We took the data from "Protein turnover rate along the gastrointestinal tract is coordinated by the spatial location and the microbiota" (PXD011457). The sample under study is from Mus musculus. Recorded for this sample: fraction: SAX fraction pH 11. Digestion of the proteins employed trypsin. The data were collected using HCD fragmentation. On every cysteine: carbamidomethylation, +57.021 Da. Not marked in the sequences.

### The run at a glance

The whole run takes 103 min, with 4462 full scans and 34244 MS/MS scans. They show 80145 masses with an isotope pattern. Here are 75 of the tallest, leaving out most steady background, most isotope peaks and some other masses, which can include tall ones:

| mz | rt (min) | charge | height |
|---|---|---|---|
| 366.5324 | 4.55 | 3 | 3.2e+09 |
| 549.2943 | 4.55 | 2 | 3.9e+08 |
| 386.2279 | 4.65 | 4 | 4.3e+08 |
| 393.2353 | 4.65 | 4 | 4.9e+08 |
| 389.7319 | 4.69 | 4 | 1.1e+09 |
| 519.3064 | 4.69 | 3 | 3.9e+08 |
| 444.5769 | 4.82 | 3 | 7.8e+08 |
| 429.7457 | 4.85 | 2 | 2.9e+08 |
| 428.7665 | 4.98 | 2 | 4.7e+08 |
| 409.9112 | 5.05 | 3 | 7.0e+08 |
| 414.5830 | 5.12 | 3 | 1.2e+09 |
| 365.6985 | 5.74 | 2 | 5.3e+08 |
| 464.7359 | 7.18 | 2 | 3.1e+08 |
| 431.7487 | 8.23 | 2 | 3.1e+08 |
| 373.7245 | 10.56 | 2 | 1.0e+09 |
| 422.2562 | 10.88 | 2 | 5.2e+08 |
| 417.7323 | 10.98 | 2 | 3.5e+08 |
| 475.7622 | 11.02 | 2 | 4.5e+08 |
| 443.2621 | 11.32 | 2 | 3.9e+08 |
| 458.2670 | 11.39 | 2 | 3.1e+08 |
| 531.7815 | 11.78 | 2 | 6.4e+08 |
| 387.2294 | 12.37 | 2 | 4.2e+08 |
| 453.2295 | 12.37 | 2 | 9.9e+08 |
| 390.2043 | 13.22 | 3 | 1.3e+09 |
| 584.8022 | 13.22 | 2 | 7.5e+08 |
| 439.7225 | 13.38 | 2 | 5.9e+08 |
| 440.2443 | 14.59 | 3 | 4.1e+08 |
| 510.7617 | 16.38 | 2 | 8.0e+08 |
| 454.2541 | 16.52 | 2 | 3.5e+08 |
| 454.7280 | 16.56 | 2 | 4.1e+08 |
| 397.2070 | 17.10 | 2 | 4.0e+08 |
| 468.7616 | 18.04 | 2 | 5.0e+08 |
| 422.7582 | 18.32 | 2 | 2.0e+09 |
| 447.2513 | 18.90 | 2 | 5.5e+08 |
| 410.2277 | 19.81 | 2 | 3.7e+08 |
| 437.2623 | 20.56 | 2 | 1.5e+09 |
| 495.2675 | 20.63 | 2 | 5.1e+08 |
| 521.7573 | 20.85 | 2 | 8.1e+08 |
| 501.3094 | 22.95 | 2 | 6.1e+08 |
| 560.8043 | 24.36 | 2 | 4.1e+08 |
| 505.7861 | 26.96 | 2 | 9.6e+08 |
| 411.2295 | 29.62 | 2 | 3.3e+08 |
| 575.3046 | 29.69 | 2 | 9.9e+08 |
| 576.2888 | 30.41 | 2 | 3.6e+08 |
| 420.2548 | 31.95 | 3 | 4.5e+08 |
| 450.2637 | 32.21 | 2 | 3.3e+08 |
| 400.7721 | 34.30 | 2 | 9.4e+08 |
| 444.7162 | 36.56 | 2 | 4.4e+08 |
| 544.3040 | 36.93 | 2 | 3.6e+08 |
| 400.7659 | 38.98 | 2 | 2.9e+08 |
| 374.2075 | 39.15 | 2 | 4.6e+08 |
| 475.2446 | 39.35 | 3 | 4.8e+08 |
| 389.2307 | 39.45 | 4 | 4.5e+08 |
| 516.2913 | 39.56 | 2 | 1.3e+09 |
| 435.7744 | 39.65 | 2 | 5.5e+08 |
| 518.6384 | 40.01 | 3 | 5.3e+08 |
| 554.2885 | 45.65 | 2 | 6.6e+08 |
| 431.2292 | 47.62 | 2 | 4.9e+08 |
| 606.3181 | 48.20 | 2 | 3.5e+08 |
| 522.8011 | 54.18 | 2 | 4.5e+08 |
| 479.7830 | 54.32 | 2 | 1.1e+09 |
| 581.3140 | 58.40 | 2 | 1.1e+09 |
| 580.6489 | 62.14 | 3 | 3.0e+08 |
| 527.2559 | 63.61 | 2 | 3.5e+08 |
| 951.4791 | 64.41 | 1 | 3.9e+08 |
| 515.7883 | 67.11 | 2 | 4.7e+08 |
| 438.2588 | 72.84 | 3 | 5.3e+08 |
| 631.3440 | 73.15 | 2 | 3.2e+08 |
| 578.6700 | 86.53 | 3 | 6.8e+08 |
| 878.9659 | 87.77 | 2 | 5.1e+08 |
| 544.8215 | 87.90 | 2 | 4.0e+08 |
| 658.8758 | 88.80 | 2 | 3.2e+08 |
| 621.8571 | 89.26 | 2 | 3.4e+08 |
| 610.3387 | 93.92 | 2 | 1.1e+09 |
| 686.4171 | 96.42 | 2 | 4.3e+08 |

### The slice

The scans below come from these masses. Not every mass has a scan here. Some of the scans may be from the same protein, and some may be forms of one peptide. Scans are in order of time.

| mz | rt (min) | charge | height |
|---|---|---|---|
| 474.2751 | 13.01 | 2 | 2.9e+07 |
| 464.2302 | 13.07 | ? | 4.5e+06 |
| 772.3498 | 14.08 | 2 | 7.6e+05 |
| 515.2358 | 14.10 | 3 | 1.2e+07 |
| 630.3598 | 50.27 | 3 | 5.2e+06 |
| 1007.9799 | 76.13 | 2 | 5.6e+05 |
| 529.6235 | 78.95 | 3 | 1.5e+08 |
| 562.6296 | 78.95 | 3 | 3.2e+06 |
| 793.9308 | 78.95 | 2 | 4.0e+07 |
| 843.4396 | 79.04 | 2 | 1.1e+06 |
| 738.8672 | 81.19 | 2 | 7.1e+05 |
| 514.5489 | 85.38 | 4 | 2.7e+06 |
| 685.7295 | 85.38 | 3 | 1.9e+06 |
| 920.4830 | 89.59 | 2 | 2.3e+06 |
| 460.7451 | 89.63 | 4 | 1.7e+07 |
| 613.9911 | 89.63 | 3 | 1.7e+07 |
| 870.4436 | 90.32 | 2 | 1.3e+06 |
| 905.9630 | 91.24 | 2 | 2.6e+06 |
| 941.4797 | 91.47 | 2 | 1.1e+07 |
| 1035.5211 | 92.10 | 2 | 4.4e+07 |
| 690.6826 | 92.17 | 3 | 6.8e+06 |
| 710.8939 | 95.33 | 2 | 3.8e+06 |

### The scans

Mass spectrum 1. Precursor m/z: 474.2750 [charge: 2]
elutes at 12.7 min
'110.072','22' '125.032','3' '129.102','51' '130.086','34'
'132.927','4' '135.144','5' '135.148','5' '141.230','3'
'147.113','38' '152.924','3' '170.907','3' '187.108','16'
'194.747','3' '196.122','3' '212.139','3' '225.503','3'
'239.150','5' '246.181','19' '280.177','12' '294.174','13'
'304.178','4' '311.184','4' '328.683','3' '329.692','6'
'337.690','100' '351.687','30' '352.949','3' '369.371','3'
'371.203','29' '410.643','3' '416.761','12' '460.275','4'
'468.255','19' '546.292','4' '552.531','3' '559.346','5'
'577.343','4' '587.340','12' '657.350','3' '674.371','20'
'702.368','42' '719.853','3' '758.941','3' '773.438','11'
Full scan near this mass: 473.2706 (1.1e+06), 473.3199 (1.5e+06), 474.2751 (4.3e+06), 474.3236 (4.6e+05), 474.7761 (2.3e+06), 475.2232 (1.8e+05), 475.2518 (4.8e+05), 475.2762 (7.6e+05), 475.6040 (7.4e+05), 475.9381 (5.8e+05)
What each peak is: y1 = 147.113, y2 = 246.181, y5 = 577.343, y7++ = 416.761, b3 = 371.203, b4 = 468.255, b6 = 702.368, b6++ = 351.687, y1-H2O = 129.102, y1-NH3 = 130.086, a2 = 187.108, a6 = 674.371, imm(H) = 110.072
Candidate peptides:
- DVRPPHVK, 0.98
Source protein: Acylcarnitine hydrolase (Ces2c, Q91WG0)

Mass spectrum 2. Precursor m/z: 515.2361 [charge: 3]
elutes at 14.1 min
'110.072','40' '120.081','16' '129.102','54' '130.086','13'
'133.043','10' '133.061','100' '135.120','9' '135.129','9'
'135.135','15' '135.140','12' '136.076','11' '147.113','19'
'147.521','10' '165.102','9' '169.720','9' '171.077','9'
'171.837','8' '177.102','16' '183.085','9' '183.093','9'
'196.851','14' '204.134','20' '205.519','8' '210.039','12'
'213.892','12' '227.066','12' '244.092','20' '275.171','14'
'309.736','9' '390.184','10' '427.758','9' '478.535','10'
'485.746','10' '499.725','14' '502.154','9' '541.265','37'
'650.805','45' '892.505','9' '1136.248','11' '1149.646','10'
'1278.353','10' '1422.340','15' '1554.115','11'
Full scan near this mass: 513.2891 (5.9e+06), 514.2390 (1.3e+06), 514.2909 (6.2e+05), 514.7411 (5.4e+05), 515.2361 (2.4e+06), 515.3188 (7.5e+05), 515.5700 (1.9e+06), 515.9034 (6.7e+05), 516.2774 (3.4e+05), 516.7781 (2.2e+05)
What each peak is: y1 = 147.113, y2 = 204.134, y3 = 275.171, y5 = 541.265, y8++ = 485.746, y11++ = 650.805, b2 = 244.092, y1-H2O = 129.102, y1-NH3 = 130.086, b2-NH3 = 227.066, imm(H) = 110.072, imm(C(cam)) = 133.043
Candidate peptides:
- DQSDQCLREHAGK, 0.99
Source protein: Methylcrotonoyl-CoA carboxylase subunit alpha, mitochondrial (Mccc1, Q99MR8)

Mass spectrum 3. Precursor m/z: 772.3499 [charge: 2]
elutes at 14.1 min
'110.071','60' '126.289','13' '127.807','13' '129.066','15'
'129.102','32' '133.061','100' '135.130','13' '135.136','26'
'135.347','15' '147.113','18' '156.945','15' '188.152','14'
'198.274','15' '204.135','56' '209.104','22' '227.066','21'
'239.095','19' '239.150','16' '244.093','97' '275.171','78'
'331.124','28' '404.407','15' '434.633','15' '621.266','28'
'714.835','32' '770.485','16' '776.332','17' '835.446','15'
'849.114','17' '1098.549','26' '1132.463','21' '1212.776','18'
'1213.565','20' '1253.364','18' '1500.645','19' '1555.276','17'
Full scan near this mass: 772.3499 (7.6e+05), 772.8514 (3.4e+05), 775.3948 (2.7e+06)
The same neutral mass as scan 2, at another charge and at about the same time. The peaks in common include scan 2's b2, y1, y2 and y3.
What each peak is: y1 = 147.113, y2 = 204.135, y3 = 275.171, y9 = 1098.549, y10 = 1213.565, y12++ = 714.835, b2 = 244.093, b3 = 331.124, b9 = 1132.463, y1-H2O = 129.102, b2-NH3 = 227.066, internal AG = 129.066, internal HA = 209.104, imm(H) = 110.071
Candidate peptides:
- DQSDQCLREHAGK, 0.99
Source protein: Methylcrotonoyl-CoA carboxylase subunit alpha, mitochondrial (Mccc1, Q99MR8)

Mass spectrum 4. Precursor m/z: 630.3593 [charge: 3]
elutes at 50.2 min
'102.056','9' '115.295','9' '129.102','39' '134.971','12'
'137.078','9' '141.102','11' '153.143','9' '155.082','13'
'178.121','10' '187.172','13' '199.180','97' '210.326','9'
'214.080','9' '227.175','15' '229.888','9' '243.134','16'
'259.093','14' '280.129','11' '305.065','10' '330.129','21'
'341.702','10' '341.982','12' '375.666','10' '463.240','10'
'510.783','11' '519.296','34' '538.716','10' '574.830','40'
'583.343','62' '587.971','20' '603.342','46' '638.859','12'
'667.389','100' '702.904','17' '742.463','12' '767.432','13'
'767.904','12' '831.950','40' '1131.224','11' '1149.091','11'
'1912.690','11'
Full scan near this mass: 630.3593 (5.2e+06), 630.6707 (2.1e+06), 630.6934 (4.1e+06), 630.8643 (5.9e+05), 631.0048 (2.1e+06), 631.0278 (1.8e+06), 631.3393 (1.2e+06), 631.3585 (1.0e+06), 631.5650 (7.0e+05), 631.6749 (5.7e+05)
What each peak is: y10++ = 583.343, y12++ = 667.389, y13++ = 702.904, y14++ = 767.432, y15++ = 831.950, b2 = 227.175, y1-H2O = 129.102, y10-NH3++ = 574.830, a2 = 199.180, internal PG = 155.082, internal IE = 243.134, internal EE = 259.093, internal EEA = 330.129, imm(E) = 102.056
Candidate peptides:
- IIEEAPAPGINPEVRRK, 0.90
Source protein: Methylcrotonoyl-CoA carboxylase subunit alpha, mitochondrial (Mccc1, Q99MR8)

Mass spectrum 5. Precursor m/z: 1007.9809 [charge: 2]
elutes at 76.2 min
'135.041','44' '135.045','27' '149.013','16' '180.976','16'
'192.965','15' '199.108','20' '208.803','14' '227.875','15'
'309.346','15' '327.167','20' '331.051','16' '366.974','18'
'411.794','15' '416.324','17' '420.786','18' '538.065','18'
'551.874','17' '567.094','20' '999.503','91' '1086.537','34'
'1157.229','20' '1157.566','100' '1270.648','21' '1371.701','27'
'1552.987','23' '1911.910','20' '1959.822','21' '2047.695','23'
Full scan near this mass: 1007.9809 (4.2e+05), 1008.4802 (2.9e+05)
What each peak is: y9 = 999.503, y10 = 1086.537, y11 = 1157.566, y12 = 1270.648, y13 = 1371.701, internal PTQ = 327.167
Candidate peptides:
- DDSPTQTLASPNACRLTPA, 0.90
Source protein: TBC1 domain family member 15 (Tbc1d15, Q9CXF4)

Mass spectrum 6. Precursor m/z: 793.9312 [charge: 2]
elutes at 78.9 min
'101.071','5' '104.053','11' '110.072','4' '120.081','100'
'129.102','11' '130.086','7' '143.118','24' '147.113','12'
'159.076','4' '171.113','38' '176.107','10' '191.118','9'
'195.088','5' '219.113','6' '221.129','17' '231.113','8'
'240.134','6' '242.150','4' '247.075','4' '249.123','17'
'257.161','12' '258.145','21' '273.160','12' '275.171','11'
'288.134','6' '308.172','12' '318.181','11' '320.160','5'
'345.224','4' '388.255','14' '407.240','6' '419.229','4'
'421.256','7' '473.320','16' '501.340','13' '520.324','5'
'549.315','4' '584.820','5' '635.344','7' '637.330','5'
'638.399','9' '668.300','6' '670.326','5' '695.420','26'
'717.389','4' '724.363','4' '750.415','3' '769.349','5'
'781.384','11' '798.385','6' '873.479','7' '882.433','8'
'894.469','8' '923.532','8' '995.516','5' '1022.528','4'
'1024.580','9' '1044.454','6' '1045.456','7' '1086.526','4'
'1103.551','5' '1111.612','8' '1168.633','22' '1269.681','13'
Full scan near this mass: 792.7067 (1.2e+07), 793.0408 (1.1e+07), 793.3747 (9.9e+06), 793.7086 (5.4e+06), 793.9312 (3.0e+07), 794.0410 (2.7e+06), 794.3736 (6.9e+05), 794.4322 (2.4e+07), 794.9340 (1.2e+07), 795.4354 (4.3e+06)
What each peak is: y1 = 147.113, y2 = 275.171, y3 = 388.255, y4 = 501.340, y5 = 638.399, y6 = 695.420, y8 = 923.532, y9 = 1024.580, y10 = 1111.612, y11 = 1168.633, y11++ = 584.820, y12 = 1269.681, y12++ = 635.344, b2 = 171.113, b3 = 318.181, b4 = 419.229, b11 = 1086.526, y1-H2O = 129.102, y1-NH3 = 130.086, y2-H2O = 257.161, y2-NH3 = 258.145, a2 = 143.118, internal TG = 159.076, internal AF-CO = 191.118, internal GH = 195.088, internal AF = 219.113, internal FT-CO = 221.129, internal FT-H2O = 231.113, internal IQ = 242.150, internal FT = 249.123, internal GHL = 308.172, internal AFT = 320.160, internal VGHL = 407.240, internal GHLI = 421.256, imm(Q) = 101.071, imm(H) = 110.072, imm(F) = 120.081
Candidate peptides:
- VAFTGSTEVGHLIQK, 0.99
Source protein: Aldehyde dehydrogenase X, mitochondrial (Aldh1b1, Q9CZS1)
Probably mixed in: NQREAAQMDMVNDGVEDLRGK [z=3] - y4 = 473.320, b6 = 670.326, y6 = 717.389, b7 = 798.385, y8 = 873.479, b9 = 1044.454

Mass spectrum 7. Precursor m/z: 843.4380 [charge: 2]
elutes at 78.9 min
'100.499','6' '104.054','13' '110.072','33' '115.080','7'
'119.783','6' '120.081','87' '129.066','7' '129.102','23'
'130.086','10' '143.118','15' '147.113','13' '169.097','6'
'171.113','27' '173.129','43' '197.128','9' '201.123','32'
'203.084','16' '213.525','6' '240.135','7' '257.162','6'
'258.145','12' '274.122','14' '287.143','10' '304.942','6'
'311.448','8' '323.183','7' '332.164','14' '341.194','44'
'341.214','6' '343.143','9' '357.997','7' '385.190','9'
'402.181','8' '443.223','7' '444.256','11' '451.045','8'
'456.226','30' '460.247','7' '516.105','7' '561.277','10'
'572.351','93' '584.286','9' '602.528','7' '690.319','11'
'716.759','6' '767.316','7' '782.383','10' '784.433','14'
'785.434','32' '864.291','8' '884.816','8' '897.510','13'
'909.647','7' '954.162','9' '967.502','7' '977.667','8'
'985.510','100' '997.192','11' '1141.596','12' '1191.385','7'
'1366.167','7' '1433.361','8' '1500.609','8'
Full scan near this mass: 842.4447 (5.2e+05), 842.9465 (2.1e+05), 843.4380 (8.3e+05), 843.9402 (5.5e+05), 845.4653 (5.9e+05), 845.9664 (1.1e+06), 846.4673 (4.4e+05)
What each peak is: y1 = 147.113, y3 = 341.194, y5 = 561.277, y6 = 690.319, y9 = 985.510, y11 = 1141.596, b2 = 201.123, b3 = 332.164, y1-H2O = 129.102, y1-NH3 = 130.086, y3-H2O = 323.183, y9-H2O = 967.502, b4-H2O = 385.190, b5-H2O = 456.226, b7-H2O = 584.286, a2 = 173.129, internal MAA = 274.122, imm(M) = 104.054, imm(H) = 110.072
Candidate peptides:
- SIMAAAGVPVVEGYHGK, 0.99
Source protein: Methylcrotonoyl-CoA carboxylase subunit alpha, mitochondrial (Mccc1, Q99MR8)

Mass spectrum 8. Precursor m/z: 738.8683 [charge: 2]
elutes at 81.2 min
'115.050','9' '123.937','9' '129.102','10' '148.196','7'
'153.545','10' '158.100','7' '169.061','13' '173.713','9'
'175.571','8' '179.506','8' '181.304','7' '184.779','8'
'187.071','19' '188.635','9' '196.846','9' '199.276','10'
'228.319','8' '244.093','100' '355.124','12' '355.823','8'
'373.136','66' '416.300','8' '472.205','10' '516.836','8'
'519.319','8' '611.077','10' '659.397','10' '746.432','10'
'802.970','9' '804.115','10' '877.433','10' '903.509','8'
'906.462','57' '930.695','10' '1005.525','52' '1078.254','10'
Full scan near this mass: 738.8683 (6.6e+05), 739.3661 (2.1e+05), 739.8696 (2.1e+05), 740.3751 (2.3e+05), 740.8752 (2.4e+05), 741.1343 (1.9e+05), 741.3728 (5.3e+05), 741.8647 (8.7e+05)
What each peak is: y3 = 416.300, y5 = 659.397, y6 = 746.432, y7 = 906.462, y8 = 1005.525, b2 = 187.071, b3 = 244.093, b4 = 373.136, b5 = 472.205, y1-H2O = 129.102, b2-H2O = 169.061, b4-H2O = 355.124, internal GG = 115.050
Candidate peptides:
- (+42.01)-SGGEVVCSGWLRK, 0.99
Source protein: GRB2-associated-binding protein 1 (Gab1, Q9QYY0)

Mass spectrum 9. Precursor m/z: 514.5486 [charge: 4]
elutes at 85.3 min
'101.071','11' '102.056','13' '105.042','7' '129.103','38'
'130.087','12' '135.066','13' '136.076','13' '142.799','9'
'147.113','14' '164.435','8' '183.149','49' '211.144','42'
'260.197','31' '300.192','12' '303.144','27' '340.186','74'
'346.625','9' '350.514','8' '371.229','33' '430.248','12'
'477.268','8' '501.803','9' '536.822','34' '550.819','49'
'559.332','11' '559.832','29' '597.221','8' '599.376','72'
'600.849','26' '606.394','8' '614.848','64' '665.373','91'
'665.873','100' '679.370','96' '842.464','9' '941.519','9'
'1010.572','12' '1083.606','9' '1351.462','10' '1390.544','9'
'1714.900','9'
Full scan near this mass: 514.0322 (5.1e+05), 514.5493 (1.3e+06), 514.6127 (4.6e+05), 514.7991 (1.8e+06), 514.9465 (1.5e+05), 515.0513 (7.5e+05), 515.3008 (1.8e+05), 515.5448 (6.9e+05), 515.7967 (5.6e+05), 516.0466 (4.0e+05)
What each peak is: y1 = 147.113, y2 = 260.197, y5 = 599.376, y5++ = 300.192, b7++ = 430.248, b10++ = 550.819, b11++ = 614.848, b12++ = 679.370, y1-H2O = 129.103, y1-NH3 = 130.087, y3-H2O = 371.229, b2-NH3 = 303.144, b7-NH3 = 842.464, b10-NH3 = 1083.606, internal PI-CO = 183.149, internal PI = 211.144, internal PIE = 340.186, imm(Q) = 101.071, imm(E) = 102.056, imm(Y) = 136.076
Candidate peptides:
- YRVGLNRVAAQEVPIEIK, 0.90
Source protein: Acyl-coenzyme A thioesterase 8 (Acot8, P58137)

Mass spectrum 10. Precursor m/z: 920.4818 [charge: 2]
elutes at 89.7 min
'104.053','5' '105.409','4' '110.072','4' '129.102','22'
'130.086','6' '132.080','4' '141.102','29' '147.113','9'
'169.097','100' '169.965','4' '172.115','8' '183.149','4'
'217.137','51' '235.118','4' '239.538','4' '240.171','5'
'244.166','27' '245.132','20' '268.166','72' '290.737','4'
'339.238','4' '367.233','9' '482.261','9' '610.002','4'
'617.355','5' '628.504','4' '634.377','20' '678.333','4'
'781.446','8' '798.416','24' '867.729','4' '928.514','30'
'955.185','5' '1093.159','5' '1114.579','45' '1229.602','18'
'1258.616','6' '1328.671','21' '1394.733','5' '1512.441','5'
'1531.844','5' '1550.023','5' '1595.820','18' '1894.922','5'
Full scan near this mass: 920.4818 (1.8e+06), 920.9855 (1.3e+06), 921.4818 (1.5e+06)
What each peak is: y1 = 147.113, y2 = 244.166, y5 = 634.377, y6 = 781.446, y7 = 928.514, y9 = 1114.579, y10 = 1229.602, y11 = 1328.671, y14 = 1595.820, y14++ = 798.416, b2 = 245.132, y1-H2O = 129.102, y1-NH3 = 130.086, y5-NH3 = 617.355, a2 = 217.137, internal PA-CO = 141.102, internal PA = 169.097, internal HP = 235.118, internal PAV = 268.166, internal PAVV = 367.233, internal PAVVD = 482.261, imm(M) = 104.053, imm(H) = 110.072
Candidate peptides:
- MIPAVVDGEFFPRHPK, 0.99
Source protein: Acylcarnitine hydrolase (Ces2c, Q91WG0)

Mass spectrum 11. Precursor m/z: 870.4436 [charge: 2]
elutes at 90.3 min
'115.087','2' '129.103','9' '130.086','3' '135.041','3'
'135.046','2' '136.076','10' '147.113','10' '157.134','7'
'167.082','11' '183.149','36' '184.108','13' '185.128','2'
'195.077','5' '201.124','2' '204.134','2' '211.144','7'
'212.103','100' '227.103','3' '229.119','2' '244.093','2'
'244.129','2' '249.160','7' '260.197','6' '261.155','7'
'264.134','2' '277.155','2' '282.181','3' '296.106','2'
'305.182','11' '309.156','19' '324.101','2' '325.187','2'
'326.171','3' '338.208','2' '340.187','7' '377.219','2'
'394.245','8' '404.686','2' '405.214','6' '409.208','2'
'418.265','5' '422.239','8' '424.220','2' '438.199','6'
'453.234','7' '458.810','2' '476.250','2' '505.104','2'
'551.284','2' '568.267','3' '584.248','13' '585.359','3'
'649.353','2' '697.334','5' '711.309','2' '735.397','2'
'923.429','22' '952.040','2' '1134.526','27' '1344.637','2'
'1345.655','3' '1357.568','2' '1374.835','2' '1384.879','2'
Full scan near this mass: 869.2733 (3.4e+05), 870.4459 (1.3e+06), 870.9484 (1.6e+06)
What each peak is: y1 = 147.113, y2 = 261.155, y3 = 424.220, y4 = 584.248, y5 = 697.334, y7 = 923.429, y9 = 1134.526, b2 = 185.128, b3 = 282.181, y1-H2O = 129.103, y1-NH3 = 130.086, y2-NH3 = 244.129, b5-NH3 = 476.250, a2 = 157.134, internal PNP = 309.156, internal LPN = 325.187, internal PEI = 340.187, internal LPNP = 422.239, internal PNPE = 438.199, internal PNPEI = 551.284, internal PNPEIC = 711.309, imm(Y) = 136.076
Candidate peptides:
- ALPNPIPNPEICYNK, 0.99
Source protein: Aldehyde dehydrogenase X, mitochondrial (Aldh1b1, Q9CZS1)

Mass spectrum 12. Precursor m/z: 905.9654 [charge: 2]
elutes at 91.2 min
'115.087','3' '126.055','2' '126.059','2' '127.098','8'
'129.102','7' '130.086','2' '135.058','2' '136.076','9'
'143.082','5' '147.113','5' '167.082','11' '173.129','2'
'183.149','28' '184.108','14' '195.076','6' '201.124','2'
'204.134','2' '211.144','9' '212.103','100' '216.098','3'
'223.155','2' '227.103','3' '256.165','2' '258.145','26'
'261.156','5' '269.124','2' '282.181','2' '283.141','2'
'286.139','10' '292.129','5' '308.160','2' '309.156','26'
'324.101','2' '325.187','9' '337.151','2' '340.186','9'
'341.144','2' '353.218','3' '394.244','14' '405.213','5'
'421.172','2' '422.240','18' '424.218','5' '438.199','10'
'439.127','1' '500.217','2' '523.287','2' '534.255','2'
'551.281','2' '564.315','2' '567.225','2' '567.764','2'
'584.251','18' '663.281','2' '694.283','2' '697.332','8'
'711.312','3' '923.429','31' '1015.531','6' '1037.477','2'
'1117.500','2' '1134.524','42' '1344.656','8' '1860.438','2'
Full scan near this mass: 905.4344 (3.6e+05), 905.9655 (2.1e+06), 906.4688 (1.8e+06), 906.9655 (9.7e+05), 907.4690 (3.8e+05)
Against scan 11, this peptide measures about 71.04 Da heavier. Recurring here: that scan's y1, y2, y3, y4, y5, y7 and y9. Shifted by that mass: scan 11's b2 to 256.165 (b3 here), b3 to 353.218 (b4 here).
What each peak is: y1 = 147.113, y2 = 261.156, y3 = 424.218, y4 = 584.251, y5 = 697.332, y7 = 923.429, y8 = 1037.477, y9 = 1134.524, y9++ = 567.764, y11 = 1344.656, b2 = 143.082, b3 = 256.165, b4 = 353.218, b6 = 564.315, y1-H2O = 129.102, y1-NH3 = 130.086, y4-NH3 = 567.225, y9-NH3 = 1117.500, a2 = 115.087, internal ALP = 282.181, internal PNP = 309.156, internal LPN = 325.187, internal PEI = 340.186, internal NPE = 341.144, internal LPNP = 422.240, internal PNPE = 438.199, internal PEIC = 500.217, internal PNPEI = 551.281, internal PEICY = 663.281, internal PNPEIC = 711.312, imm(Y) = 136.076
Candidate peptides:
- AALPNPIPNPEICYNK, 0.99
Source protein: Aldehyde dehydrogenase X, mitochondrial (Aldh1b1, Q9CZS1)

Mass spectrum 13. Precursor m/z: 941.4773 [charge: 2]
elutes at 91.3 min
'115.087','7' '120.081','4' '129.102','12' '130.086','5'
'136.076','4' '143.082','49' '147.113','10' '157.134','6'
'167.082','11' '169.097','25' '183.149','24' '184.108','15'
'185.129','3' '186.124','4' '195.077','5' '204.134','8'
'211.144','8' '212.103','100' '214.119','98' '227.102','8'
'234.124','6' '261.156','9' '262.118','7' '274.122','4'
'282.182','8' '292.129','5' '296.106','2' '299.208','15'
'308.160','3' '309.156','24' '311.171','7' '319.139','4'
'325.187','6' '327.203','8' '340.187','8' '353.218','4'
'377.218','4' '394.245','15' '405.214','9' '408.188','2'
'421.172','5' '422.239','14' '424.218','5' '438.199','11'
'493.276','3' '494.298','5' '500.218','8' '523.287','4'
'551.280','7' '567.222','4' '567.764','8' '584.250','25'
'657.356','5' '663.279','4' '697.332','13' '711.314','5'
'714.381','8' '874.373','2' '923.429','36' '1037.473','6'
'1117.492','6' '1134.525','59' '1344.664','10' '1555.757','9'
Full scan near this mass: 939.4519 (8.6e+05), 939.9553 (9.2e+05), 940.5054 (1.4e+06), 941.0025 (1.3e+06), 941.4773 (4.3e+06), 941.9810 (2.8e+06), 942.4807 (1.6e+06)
Compared with scan 12, this peptide measures about 71.02 Da heavier. Recurring here: scan 12's y3, y4, y5, y7, y8, y9, y9++ and y11.
What each peak is: y1 = 147.113, y2 = 261.156, y3 = 424.218, y4 = 584.250, y5 = 697.332, y7 = 923.429, y8 = 1037.473, y9 = 1134.525, y9++ = 567.764, y11 = 1344.664, y13 = 1555.757, b2 = 143.082, b3 = 214.119, b4 = 327.203, y1-H2O = 129.102, y1-NH3 = 130.086, y4-NH3 = 567.222, y9-NH3 = 1117.492, a2 = 115.087, a3 = 186.124, a4 = 299.208, internal AL-CO = 157.134, internal LP-CO = 183.149, internal PN-CO = 184.108, internal AL = 185.129, internal LP = 211.144, internal PN = 212.103, internal PE = 227.102, internal IC = 274.122, internal ALP = 282.182, internal PNP = 309.156, internal LPN = 325.187, internal PEI = 340.187, internal AALP = 353.218, internal LPNP = 422.239, internal PNPE = 438.199, internal PEIC = 500.218, internal PNPEI = 551.280, internal PEICY = 663.279, internal PNPEIC = 711.314, imm(Y) = 136.076
Candidate peptides:
- AAALPNPIPNPEICYNK, 0.99
Source protein: Aldehyde dehydrogenase X, mitochondrial (Aldh1b1, Q9CZS1)

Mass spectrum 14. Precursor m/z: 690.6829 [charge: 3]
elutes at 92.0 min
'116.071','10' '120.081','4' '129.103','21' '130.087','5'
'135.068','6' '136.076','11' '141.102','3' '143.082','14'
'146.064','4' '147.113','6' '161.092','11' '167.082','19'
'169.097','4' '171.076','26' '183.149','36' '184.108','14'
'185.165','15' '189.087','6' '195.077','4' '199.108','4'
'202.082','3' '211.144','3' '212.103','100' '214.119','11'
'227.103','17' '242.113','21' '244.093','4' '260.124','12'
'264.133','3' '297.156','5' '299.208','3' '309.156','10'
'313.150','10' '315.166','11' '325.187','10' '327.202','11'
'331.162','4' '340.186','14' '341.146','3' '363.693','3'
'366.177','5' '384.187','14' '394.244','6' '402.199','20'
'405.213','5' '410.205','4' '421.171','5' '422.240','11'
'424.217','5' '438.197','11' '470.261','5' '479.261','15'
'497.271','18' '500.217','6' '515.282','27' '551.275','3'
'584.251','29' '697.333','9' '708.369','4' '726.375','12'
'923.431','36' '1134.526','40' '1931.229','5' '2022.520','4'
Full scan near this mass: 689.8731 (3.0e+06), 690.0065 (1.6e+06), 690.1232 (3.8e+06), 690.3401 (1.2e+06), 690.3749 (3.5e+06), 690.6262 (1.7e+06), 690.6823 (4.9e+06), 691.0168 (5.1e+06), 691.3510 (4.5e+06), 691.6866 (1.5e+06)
Against scan 13, the neutral mass is about 188.09 Da heavier. The peaks in common include scan 13's y1, y3, y4, y5, y7 and y9. Moved by the same mass: that scan's b2 to 331.162 (b4 here), b3 to 402.199 (b5 here), b4 to 515.282 (b6 here).
What each peak is: y1 = 147.113, y3 = 424.217, y4 = 584.251, y5 = 697.333, y7 = 923.431, y9 = 1134.526, b2 = 189.087, b3 = 260.124, b4 = 331.162, b5 = 402.199, b6 = 515.282, b8 = 726.375, y1-H2O = 129.103, y1-NH3 = 130.087, b2-H2O = 171.076, b3-H2O = 242.113, b4-H2O = 313.150, b5-H2O = 384.187, b6-H2O = 497.271, b8-H2O = 708.369, a2 = 161.092, internal AA = 143.082, internal LP-CO = 183.149, internal PN-CO = 184.108, internal PE-CO = 199.108, internal LP = 211.144, internal PN = 212.103, internal AAA = 214.119, internal PE = 227.103, internal PNP = 309.156, internal TAAA = 315.166, internal LPN = 325.187, internal AAAL = 327.202, internal PEI = 340.186, internal NPE = 341.146, internal LPNP = 422.240, internal PNPE = 438.197, internal PEIC = 500.217, imm(Y) = 136.076
Candidate peptides:
- STAAALPNPIPNPEICYNK, 0.99
Source protein: Aldehyde dehydrogenase X, mitochondrial (Aldh1b1, Q9CZS1)

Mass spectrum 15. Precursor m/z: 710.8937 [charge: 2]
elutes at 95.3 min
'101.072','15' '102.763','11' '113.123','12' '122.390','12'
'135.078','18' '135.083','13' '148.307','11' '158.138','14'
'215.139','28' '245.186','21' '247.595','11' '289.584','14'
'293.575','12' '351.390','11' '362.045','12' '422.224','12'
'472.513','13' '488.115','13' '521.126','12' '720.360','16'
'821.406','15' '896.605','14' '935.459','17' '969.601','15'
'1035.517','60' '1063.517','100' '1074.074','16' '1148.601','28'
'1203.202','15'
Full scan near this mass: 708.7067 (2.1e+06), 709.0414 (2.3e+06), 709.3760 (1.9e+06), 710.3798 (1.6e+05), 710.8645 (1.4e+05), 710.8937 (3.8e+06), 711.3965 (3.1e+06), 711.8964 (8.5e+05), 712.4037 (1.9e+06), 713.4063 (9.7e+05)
What each peak is: y2 = 245.186, b6 = 720.360, b8 = 935.459, b9 = 1063.517, a2 = 215.139, a9 = 1035.517, imm(Q) = 101.072
Candidate peptides:
- ELSRSFTNQIIL, 0.90
Source protein: Mannose-1-phosphate guanylyltransferase regulatory subunit alpha (Gmppa, Q922H4)

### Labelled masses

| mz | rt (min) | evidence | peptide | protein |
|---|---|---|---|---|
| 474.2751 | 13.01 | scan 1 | DVRPPHVK | Ces2c |
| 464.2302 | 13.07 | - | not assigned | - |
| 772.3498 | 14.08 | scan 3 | DQSDQCLREHAGK | Mccc1 |
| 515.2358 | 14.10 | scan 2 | DQSDQCLREHAGK | Mccc1 |
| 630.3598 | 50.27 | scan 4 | IIEEAPAPGINPEVRRK | Mccc1 |
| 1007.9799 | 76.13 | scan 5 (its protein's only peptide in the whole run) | DDSPTQTLASPNACRLTPA | Tbc1d15 (rests on one peptide) |
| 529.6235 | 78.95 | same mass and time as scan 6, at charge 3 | VAFTGSTEVGHLIQK | Aldh1b1 |
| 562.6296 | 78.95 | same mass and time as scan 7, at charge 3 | SIMAAAGVPVVEGYHGK | Mccc1 |
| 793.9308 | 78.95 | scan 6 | VAFTGSTEVGHLIQK | Aldh1b1 |
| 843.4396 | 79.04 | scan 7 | SIMAAAGVPVVEGYHGK | Mccc1 |
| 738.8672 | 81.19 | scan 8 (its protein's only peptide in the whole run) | (+42.01)-SGGEVVCSGWLRK | Gab1 (rests on one peptide) |
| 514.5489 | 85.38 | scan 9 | YRVGLNRVAAQEVPIEIK | Acot8 |
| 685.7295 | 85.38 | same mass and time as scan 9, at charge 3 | YRVGLNRVAAQEVPIEIK | Acot8 |
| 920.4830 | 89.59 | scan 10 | MIPAVVDGEFFPRHPK | Ces2c |
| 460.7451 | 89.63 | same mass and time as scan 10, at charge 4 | MIPAVVDGEFFPRHPK | Ces2c |
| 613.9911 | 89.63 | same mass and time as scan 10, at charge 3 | MIPAVVDGEFFPRHPK | Ces2c |
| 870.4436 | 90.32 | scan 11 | ALPNPIPNPEICYNK | Aldh1b1 |
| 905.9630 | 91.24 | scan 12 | AALPNPIPNPEICYNK | Aldh1b1 |
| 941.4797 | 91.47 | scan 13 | AAALPNPIPNPEICYNK | Aldh1b1 |
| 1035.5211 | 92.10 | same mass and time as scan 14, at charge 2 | STAAALPNPIPNPEICYNK | Aldh1b1 |
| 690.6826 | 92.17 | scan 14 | STAAALPNPIPNPEICYNK | Aldh1b1 |
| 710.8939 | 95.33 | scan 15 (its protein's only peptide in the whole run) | ELSRSFTNQIIL | Gmppa (rests on one peptide) |

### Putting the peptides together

- Scans 1 and 10: 2 peptides of Acylcarnitine hydrolase (Ces2c, Q91WG0). These scans cover residues 311-326 and 449-456 of its 561 residues.
- Scans 2, 3, 4 and 7: 3 peptides of Methylcrotonoyl-CoA carboxylase subunit alpha, mitochondrial (Mccc1, Q99MR8). These scans cover residues 164-193 and 281-297 of its 717 residues.
- Scans 6, 11, 12, 13 and 14: 5 peptides of Aldehyde dehydrogenase X, mitochondrial (Aldh1b1, Q9CZS1). These scans cover residues 22-40 and 260-274 of its 519 residues.